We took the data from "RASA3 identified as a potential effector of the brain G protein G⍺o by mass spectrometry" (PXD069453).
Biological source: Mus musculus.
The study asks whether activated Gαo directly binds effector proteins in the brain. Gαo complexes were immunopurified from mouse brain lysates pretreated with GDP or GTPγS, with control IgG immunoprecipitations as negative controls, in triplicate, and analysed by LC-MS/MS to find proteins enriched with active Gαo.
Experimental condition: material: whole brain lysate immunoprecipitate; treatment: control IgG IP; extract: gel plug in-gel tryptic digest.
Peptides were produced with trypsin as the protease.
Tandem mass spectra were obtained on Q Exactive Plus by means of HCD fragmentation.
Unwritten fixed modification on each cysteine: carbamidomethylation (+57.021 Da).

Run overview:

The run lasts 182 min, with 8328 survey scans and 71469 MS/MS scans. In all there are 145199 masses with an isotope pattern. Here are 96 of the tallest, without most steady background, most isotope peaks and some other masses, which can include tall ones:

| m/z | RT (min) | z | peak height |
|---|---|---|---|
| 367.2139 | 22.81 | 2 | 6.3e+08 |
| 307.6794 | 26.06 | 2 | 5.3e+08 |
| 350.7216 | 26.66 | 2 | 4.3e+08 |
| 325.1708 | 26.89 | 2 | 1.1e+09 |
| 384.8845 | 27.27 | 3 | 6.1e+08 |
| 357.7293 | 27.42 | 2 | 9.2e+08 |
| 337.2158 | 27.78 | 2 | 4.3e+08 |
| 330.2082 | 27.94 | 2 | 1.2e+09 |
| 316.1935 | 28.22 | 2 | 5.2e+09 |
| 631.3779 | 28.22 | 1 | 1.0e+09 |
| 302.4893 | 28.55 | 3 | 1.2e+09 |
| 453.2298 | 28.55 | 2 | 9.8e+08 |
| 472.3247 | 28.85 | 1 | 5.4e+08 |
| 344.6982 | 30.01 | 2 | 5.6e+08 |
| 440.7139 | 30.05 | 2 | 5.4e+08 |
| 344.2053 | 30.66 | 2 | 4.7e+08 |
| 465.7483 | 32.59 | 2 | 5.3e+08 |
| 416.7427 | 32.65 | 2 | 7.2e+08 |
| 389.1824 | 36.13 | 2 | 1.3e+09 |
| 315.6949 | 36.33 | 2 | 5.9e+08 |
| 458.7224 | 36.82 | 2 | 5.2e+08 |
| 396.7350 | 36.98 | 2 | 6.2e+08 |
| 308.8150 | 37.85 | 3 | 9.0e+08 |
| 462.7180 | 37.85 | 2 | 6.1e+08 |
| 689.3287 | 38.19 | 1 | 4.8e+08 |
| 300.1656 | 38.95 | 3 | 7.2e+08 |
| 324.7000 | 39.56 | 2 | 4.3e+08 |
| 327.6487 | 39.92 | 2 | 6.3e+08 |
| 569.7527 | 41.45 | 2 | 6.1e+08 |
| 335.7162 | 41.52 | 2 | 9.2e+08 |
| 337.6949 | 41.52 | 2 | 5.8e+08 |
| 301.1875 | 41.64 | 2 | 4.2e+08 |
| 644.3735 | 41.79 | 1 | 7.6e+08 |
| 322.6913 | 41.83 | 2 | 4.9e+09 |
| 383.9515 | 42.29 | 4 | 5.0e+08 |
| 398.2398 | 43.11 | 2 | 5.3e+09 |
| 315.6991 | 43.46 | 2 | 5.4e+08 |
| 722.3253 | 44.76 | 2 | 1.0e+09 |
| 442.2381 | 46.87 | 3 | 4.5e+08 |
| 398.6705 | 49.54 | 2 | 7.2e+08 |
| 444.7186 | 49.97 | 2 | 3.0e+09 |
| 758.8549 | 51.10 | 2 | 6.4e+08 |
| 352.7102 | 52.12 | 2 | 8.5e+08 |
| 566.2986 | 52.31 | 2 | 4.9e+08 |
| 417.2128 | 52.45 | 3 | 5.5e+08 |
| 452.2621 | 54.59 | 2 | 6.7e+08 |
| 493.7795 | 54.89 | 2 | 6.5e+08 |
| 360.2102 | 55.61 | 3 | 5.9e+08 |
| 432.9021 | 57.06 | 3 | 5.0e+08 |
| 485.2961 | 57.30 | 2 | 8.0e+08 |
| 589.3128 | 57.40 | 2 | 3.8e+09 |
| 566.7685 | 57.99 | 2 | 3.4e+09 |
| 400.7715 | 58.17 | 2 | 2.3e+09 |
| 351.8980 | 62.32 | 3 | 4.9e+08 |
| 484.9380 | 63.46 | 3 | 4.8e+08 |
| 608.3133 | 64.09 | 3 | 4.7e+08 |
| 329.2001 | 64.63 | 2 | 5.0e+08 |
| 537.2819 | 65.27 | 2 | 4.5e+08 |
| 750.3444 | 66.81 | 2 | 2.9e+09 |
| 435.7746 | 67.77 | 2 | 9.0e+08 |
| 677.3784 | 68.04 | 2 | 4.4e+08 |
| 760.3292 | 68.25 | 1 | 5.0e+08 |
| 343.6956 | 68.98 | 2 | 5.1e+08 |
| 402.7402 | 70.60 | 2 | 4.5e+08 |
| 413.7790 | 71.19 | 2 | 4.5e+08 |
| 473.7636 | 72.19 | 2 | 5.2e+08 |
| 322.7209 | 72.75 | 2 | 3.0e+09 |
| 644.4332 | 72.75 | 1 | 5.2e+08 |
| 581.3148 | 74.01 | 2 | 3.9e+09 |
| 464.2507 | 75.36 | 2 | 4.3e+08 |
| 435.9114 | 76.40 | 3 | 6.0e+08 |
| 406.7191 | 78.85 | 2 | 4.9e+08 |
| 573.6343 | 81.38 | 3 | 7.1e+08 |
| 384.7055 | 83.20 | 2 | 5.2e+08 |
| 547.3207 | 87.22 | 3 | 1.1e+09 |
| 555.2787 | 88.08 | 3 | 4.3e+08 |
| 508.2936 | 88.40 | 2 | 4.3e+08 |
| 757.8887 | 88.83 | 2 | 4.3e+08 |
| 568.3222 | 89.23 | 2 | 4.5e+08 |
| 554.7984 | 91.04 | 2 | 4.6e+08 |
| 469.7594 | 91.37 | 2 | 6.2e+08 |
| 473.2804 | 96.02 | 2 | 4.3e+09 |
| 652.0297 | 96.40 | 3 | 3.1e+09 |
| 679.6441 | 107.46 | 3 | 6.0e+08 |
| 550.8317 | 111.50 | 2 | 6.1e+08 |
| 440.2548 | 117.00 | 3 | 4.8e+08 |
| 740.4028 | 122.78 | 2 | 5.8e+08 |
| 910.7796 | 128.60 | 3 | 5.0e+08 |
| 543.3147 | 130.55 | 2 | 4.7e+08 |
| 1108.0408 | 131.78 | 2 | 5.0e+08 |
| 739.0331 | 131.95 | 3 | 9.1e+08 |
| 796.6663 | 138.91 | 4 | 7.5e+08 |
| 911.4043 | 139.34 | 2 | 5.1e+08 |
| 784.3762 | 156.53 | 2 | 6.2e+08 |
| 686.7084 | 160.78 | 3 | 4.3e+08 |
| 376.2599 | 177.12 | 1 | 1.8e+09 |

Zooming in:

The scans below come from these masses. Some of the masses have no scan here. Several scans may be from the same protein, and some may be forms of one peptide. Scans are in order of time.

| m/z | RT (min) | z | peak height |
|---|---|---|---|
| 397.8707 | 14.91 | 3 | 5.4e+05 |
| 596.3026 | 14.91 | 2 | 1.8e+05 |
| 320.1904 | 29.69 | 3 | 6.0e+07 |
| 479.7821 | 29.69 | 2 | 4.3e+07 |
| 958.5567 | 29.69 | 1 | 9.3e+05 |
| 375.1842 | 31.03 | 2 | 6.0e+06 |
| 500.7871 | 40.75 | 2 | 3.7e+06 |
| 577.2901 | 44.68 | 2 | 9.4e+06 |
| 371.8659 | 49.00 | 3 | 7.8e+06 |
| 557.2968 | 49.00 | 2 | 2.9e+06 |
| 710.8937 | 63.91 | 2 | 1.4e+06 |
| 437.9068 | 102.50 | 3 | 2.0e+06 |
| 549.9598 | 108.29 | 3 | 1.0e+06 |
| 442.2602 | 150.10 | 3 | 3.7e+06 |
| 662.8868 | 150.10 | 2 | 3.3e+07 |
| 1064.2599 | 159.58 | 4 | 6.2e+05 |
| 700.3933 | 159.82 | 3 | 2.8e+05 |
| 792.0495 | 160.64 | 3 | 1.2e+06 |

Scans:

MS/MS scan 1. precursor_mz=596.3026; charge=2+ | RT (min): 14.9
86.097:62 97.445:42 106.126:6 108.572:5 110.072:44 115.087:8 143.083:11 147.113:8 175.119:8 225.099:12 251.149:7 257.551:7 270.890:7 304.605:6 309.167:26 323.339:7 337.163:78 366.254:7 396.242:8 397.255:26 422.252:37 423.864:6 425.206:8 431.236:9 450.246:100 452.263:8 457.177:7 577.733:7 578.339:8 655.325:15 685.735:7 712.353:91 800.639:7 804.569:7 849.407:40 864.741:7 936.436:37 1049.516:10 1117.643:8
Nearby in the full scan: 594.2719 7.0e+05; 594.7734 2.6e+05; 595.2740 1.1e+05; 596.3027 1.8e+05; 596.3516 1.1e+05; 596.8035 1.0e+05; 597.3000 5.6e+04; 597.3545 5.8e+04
Best match: AALSHGSHQQR 99%
From: Neuronal pentraxin receptor (Nptxr, Q99J85)
Ions assigned: 86.097 [imm. L/I], 110.072 [imm. H], 115.087 [a2+], 143.083 [b2+], 175.119 [y1+], 225.099 [int. SH], 425.206 [y7++], 431.236 [y3+], 655.325 [y5+], 712.353 [y6+], 849.407 [y7+], 936.436 [y8+], 1049.516 [y9+]

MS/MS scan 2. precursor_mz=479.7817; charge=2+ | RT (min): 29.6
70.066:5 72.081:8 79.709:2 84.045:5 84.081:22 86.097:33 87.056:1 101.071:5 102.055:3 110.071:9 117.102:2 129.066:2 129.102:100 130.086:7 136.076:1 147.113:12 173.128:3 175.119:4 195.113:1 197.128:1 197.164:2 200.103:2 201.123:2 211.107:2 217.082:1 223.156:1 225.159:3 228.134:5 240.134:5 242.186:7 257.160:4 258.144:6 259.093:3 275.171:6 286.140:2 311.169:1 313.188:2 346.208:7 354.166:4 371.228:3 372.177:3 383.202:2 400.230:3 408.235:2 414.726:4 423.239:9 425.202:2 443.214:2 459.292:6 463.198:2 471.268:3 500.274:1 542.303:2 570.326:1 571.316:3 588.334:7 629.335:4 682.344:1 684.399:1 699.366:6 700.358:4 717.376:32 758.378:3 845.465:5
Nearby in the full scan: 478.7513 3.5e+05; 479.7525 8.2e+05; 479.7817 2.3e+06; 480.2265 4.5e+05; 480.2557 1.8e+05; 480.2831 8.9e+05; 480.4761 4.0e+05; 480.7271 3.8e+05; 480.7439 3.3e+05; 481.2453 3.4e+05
Best match: LKEELAQK 99%
From: Coronin-2B (Coro2b, Q8BH44)
Ions assigned: 84.045 [imm. E-H2O], 84.081 [imm. K-NH3], 86.097 [imm. L/I], 101.071 [imm. Q], 102.055 [imm. E], 129.102 [y1-H2O+], 130.086 [y1-NH3+], 147.113 [y1+], 200.103 [int. AQ], 225.159 [b2-NH3+], 242.186 [b2+], 257.160 [y2-H2O+], 258.144 [y2-NH3+], 259.093 [int. EE], 275.171 [y2+], 313.188 [int. LAQ], 346.208 [y3+], 354.166 [int. EEL-H2O], 371.228 [b3+], 372.177 [int. EEL], 414.726 [y7-NH3++], 423.239 [y7++], 443.214 [int. EELA], 459.292 [y4+], 471.268 [p-NH3++], 500.274 [b4+], 570.326 [y5-H2O+], 588.334 [y5+], 699.366 [y6-H2O+], 717.376 [y6+], 845.465 [y7+]

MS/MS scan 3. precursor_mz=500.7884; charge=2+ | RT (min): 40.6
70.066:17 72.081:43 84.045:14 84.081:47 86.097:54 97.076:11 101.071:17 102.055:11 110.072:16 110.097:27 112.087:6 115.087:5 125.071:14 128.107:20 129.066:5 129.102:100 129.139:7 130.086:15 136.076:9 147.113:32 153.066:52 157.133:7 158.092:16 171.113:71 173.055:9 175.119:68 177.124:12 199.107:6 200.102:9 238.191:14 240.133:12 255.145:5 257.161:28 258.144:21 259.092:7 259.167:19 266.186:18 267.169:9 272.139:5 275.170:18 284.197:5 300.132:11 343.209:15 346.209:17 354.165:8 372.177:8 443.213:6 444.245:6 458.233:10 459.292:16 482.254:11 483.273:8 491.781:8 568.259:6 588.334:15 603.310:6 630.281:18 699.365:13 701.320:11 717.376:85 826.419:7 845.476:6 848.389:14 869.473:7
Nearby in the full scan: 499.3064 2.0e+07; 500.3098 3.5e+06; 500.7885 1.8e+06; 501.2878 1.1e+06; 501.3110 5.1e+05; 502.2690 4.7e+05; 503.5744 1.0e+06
Against scan 2, this peptide measures about 42.01 Da heavier. Shared peaks include that scan's y1+, y2+, y3+, y4+, y5+, y6+ and y7+. Moved by the same mass: scan 2's b2+ to 284.197.
Best match: [+42.0106]-LKEELAQK 55% or LK[+42.0106]EELAQK 35%
From: Coronin-2B (Coro2b, Q8BH44)
Ions assigned, assuming the first: 84.045 [imm. E-H2O], 84.081 [imm. K-NH3], 86.097 [imm. L/I], 101.071 [imm. Q], 102.055 [imm. E], 128.107 [a1+], 129.102 [y1-H2O+], 130.086 [y1-NH3+], 147.113 [y1+], 257.161 [y2-H2O+], 258.144 [y2-NH3+], 266.186 [b2-H2O+], 267.169 [b2-NH3+], 275.170 [y2+], 284.197 [b2+], 346.209 [y3+], 354.165 [int. EEL-H2O], 372.177 [int. EEL], 443.213 [int. EELA], 459.292 [y4+], 491.781 [p-H2O++], 588.334 [y5+], 699.365 [y6-H2O+], 717.376 [y6+], 845.476 [y7+]

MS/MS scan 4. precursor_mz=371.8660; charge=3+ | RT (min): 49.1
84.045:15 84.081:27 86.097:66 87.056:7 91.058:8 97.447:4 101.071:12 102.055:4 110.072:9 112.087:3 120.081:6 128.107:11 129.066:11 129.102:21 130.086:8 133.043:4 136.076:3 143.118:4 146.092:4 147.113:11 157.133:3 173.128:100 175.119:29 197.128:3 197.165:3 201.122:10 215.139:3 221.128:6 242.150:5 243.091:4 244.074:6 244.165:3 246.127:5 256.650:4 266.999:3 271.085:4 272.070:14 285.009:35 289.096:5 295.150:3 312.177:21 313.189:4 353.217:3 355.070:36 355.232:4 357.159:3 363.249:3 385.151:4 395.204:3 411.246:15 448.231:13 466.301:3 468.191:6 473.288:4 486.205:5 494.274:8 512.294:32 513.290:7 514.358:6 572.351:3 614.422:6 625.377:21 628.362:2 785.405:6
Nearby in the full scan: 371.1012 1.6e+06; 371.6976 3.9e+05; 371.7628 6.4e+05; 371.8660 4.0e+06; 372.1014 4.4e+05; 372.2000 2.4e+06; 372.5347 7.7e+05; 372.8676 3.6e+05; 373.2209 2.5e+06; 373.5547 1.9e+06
Best match: SIQCLTVHR 99%
From: WD repeat-containing protein 1 (Wdr1, O88342)
Ions assigned: 84.045 [imm. Q-NH3], 86.097 [imm. L/I], 101.071 [imm. Q], 110.072 [imm. H], 112.087 [imm. R-NH3], 133.043 [imm. C(cam)], 173.128 [a2+], 175.119 [y1+], 197.128 [int. LT-H2O], 201.122 [b2+], 215.139 [int. LT], 242.150 [int. IQ], 256.650 [y4++], 289.096 [int. QC], 295.150 [y2-NH3+], 312.177 [y2+], 313.189 [y5++], 411.246 [y3+], 448.231 [y7-H2O++], 512.294 [y4+], 625.377 [y5+], 785.405 [y6+]

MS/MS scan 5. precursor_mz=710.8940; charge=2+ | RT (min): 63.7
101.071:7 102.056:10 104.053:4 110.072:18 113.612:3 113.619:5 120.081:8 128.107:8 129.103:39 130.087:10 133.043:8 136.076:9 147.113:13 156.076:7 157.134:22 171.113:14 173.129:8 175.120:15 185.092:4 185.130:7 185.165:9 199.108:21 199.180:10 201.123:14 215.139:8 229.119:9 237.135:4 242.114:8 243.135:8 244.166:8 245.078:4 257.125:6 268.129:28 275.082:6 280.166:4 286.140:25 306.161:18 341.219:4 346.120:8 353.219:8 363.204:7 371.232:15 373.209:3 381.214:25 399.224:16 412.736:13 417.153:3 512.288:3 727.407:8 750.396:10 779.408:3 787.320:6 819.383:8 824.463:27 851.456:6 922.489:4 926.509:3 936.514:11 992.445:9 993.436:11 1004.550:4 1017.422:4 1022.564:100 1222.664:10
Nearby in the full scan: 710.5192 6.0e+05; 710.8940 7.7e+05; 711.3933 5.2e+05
Best match: TPSLPTPPTREPK 99%
From: Microtubule-associated protein tau (Mapt, P10637)
Ions assigned: 102.056 [imm. E], 129.103 [y1-H2O+], 130.087 [y1-NH3+], 147.113 [y1+], 171.113 [a2+], 173.129 [int. SL-CO], 185.092 [int. PS], 199.108 [b2+], 201.123 [int. SL], 244.166 [y2+], 268.129 [b3-H2O+], 286.140 [b3+], 371.232 [a4+], 373.209 [y3+], 381.214 [b4-H2O+], 399.224 [b4+], 412.736 [y7++], 512.288 [y4-NH3+], 727.407 [y6+], 824.463 [y7+], 1004.550 [y9-H2O+], 1022.564 [y9+]

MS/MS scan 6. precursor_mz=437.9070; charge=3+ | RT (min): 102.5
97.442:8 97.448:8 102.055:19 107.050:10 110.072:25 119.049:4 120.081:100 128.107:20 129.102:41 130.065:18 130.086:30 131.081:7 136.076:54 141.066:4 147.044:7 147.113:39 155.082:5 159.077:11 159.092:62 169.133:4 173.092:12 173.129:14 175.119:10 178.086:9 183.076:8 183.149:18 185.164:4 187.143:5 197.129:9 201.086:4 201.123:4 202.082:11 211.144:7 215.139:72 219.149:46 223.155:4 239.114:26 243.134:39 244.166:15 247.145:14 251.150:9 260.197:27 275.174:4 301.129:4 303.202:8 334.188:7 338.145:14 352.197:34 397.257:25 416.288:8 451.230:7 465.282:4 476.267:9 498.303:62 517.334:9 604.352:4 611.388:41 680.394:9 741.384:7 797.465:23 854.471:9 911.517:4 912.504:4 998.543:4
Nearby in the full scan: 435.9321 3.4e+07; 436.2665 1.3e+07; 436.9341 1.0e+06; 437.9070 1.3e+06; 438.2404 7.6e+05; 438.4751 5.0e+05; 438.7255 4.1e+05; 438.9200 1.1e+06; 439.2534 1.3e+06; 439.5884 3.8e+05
Best match: LEASNWLTHIK 99%
From: Myotubularin-related protein 9 (Mtmr9, Q9Z2D0)
Ions assigned: 102.055 [imm. E], 110.072 [imm. H], 129.102 [y1-H2O+], 130.086 [y1-NH3+], 147.113 [y1+], 159.092 [imm. W], 215.139 [a2+], 243.134 [b2+], 260.197 [y2+], 334.188 [int. LTH-H2O], 352.197 [int. LTH], 397.257 [y3+], 465.282 [int. LTHI], 498.303 [y4+], 611.388 [y5+], 797.465 [y6+], 911.517 [y7+], 998.543 [y8+]

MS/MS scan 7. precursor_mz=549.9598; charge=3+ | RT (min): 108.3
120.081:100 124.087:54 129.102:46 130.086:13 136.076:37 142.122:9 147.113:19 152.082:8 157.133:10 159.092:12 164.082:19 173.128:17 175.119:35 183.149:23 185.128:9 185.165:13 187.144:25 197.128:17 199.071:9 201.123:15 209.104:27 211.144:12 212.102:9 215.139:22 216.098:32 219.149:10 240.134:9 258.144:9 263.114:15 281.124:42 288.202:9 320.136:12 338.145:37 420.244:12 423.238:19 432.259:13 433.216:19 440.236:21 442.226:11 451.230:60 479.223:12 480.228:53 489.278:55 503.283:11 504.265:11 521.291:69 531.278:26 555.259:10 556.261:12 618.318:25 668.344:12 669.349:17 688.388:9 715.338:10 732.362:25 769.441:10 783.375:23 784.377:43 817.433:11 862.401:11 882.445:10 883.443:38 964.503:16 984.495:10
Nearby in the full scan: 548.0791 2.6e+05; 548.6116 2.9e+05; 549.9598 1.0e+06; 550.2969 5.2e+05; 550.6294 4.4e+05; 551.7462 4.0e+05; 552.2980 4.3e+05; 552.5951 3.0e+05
Best match: IKDVLAEFNEGGSLR 99%
From: Diacylglycerol kinase gamma (Dgkg, Q91WG7)
Ions assigned: 120.081 [imm. F], 175.119 [y1+], 240.134 [int. GSL-H2O], 258.144 [int. GSL], 288.202 [y2+], 432.259 [y4+], 489.278 [y5+], 618.318 [y6+], 715.338 [y7-NH3+], 732.362 [y7+], 769.441 [b7+], 862.401 [y8-NH3+]

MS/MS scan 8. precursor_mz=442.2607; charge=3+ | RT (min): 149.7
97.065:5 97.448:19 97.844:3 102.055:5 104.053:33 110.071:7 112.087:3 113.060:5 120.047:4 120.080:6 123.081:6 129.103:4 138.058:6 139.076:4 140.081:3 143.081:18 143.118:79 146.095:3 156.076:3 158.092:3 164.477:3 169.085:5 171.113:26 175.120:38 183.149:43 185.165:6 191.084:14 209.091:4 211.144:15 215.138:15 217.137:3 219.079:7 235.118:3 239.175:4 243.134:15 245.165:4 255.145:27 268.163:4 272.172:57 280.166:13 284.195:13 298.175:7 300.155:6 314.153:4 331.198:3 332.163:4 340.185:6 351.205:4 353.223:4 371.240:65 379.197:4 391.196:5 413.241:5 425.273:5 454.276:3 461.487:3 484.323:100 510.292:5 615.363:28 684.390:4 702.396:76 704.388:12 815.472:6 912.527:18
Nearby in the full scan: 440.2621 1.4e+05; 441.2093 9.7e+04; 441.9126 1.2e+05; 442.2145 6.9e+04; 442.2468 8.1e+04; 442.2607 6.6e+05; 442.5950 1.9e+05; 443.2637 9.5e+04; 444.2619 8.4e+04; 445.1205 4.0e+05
Best match: GLIEPISMIVPR 99%
From: Coronin-2B (Coro2b, Q8BH44)
Ions assigned: 102.055 [imm. E], 104.053 [imm. M], 112.087 [imm. R-NH3], 143.118 [a2+], 158.092 [y1-NH3+], 171.113 [b2+], 175.120 [y1+], 183.149 [int. PI-CO], 191.084 [int. SM-CO], 211.144 [int. PI], 215.138 [int. IE-CO], 219.079 [int. SM], 243.134 [int. IE], 255.145 [y2-NH3+], 272.172 [y2+], 280.166 [int. PIS-H2O], 284.195 [b3+], 298.175 [int. PIS], 314.153 [int. ISM-H2O], 332.163 [int. ISM], 340.185 [int. IEP], 371.240 [y3+], 413.241 [b4+], 484.323 [y4+], 510.292 [b5+], 615.363 [y5+], 684.390 [y6-H2O+], 702.396 [y6+], 815.472 [y7+], 912.527 [y8+]

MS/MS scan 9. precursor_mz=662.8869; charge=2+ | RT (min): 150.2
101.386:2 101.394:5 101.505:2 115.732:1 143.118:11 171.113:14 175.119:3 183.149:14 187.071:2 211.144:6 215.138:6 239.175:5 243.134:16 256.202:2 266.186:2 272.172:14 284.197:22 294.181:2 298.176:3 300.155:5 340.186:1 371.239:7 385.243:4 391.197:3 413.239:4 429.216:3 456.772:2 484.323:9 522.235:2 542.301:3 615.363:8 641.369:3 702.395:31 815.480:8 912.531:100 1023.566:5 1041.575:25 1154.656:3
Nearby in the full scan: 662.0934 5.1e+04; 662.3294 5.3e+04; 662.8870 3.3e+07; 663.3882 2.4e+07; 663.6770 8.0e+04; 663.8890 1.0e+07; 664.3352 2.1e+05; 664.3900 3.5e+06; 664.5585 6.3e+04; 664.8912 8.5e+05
Same neutral mass as scan 8, at another charge. The peaks in common include scan 8's y1+, y2+, y3+, y4+, y5+, y6+, y7+ and y8+.
Best match: GLIEPISMIVPR 99%
From: Coronin-2B (Coro2b, Q8BH44)
Ions assigned: 143.118 [a2+], 171.113 [b2+], 175.119 [y1+], 183.149 [int. PI-CO], 211.144 [int. PI], 215.138 [int. IE-CO], 243.134 [int. IE], 256.202 [a3+], 266.186 [b3-H2O+], 272.172 [y2+], 284.197 [b3+], 298.176 [int. PIS], 340.186 [int. IEP], 371.239 [y3+], 385.243 [a4+], 413.239 [b4+], 429.216 [int. PISM], 456.772 [y8++], 484.323 [y4+], 542.301 [int. PISMI], 615.363 [y5+], 641.369 [int. PISMIV], 702.395 [y6+], 815.480 [y7+], 912.531 [y8+], 1023.566 [y9-H2O+], 1041.575 [y9+], 1154.656 [y10+]

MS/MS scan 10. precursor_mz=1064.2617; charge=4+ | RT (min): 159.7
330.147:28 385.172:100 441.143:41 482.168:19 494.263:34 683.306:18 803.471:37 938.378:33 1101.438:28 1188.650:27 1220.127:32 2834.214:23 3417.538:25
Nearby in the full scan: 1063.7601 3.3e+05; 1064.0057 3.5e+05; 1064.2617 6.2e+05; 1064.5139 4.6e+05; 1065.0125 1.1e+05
Best match: SDSYQEDIYPMTPGTEPALTPDEWLGGINRDPVLM[+15.9949]SLK isolated at M+2 55%
From: Coronin-2B (Coro2b, Q8BH44), if the peptide is right
Ions assigned: 330.147 [int. PMT], 385.172 [int. PGTE], 494.263 [y4+], 803.471 [y7+], 938.378 [b8+], 1101.438 [b9+], 1188.650 [y10+]

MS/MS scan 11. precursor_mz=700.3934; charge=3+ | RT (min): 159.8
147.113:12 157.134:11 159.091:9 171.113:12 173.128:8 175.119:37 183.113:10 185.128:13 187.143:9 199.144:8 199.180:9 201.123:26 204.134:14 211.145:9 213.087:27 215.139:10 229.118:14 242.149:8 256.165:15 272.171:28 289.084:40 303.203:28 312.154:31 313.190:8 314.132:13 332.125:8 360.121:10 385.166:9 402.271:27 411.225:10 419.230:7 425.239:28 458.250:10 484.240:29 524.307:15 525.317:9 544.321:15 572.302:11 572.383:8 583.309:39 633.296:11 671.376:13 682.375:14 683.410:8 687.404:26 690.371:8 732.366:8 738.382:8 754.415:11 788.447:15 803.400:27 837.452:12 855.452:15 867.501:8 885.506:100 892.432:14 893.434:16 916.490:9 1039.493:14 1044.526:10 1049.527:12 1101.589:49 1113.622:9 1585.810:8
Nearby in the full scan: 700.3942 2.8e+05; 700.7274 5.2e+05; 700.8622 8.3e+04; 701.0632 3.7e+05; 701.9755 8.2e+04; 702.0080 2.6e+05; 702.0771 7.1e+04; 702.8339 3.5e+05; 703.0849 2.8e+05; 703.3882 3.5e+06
Best match: VPDVLFTTIDLPTDAVVVGK 99%
From: C2 domain-containing protein 5 (C2cd5, Q7TPS5)
Ions assigned: 147.113 [y1+], 204.134 [y2+], 256.165 [int. VVG], 303.203 [y3+], 312.154 [b3+], 314.132 [int. PTD], 402.271 [y4+], 411.225 [b4+], 425.239 [int. PDVL], 484.240 [int. PTDAV], 524.307 [b5+], 572.383 [y6+], 583.309 [int. PTDAVV], 671.376 [b6+], 687.404 [y7+], 754.415 [b7-H2O+], 788.447 [y8+], 855.452 [b8-H2O+], 867.501 [y9-H2O+], 885.506 [y9+], 1101.589 [b10+], 1113.622 [y11+]

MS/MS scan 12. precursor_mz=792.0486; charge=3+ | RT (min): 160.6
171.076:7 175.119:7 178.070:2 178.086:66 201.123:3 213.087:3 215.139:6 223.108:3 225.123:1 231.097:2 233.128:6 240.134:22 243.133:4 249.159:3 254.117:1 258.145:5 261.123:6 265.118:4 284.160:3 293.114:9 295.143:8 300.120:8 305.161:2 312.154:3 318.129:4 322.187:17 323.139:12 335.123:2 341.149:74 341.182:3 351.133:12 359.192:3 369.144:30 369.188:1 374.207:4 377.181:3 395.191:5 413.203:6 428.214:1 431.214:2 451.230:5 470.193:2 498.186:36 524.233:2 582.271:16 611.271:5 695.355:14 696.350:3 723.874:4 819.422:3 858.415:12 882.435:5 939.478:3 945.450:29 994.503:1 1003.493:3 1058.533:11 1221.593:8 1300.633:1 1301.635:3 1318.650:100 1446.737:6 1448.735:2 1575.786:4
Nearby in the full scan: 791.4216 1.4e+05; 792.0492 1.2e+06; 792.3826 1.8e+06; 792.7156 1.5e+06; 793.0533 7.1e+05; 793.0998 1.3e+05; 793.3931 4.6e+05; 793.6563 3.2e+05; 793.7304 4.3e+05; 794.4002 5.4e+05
Best match: [+42.0106]-YYEISTEKPYLSYLMEFR 90%
From: Coronin-2B (Coro2b, Q8BH44)
Ions assigned: 175.119 [y1+], 178.086 [a1+], 201.123 [int. IS], 213.087 [int. TE-H2O], 215.139 [int. EI-CO], 225.123 [int. EI-H2O], 231.097 [int. TE], 233.128 [int. PY-CO], 240.134 [int. EK-H2O], 243.133 [int. EI], 258.145 [int. EK], 261.123 [int. PY], 265.118 [int. YE-CO], 293.114 [int. YE], 300.120 [int. STE-H2O], 305.161 [y2-NH3+], 318.129 [int. STE], 322.187 [y2+], 341.149 [a2+], 341.182 [int. TEK-H2O], 351.133 [b2-H2O+], 359.192 [int. TEK], 369.144 [b2+], 374.207 [int. PYL], 431.214 [int. EIST], 451.230 [y3+], 470.193 [a3+], 498.186 [b3+], 582.271 [y4+], 611.271 [b4+], 695.355 [y5+], 723.874 [y11++], 858.415 [y6+], 882.435 [y14++], 945.450 [y7+], 994.503 [y16-H2O++], 1003.493 [y16++], 1058.533 [y8+], 1221.593 [y9+], 1300.633 [y10-H2O+], 1318.650 [y10+], 1446.737 [y11+], 1575.786 [y12+]

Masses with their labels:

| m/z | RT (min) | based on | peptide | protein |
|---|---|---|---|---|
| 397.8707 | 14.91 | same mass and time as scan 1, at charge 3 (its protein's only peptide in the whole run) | AALSHGSHQQR | Nptxr (rests on one peptide) |
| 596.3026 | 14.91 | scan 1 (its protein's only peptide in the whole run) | AALSHGSHQQR | Nptxr (rests on one peptide) |
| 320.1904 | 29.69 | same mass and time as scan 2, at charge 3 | LKEELAQK | Coro2b |
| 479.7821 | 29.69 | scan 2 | LKEELAQK | Coro2b |
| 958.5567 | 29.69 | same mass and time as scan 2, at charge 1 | LKEELAQK | Coro2b |
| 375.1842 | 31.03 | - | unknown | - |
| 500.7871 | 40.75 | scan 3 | [+42.0106]-LKEELAQK (site uncertain) | Coro2b |
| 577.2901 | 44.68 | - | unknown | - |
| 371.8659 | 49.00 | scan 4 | SIQCLTVHR | Wdr1 |
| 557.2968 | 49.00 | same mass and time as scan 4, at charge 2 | SIQCLTVHR | Wdr1 |
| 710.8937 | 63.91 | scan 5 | TPSLPTPPTREPK | Mapt |
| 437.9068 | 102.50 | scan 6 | LEASNWLTHIK | Mtmr9 |
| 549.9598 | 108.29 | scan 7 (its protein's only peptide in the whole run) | IKDVLAEFNEGGSLR | Dgkg (rests on one peptide) |
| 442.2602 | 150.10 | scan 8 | GLIEPISMIVPR | Coro2b |
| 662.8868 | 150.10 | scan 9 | GLIEPISMIVPR | Coro2b |
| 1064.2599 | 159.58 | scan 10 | SDSYQEDIYPMTPGTEPALTPDEWLGGINRDPVLM[+15.9949]SLK isolated at M+2 (uncertain) | Coro2b, if the peptide is right |
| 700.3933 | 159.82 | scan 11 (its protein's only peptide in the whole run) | VPDVLFTTIDLPTDAVVVGK | C2cd5 (rests on one peptide) |
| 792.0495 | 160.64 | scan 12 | [+42.0106]-YYEISTEKPYLSYLMEFR | Coro2b |

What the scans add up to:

- Scans 2, 3, 8, 9 and 12: 3 peptides of Coronin-2B (Coro2b, Q8BH44). These scans cover residues 297-314, 348-359 and 452-459 of its 480 residues. Scan 10 may belong here too.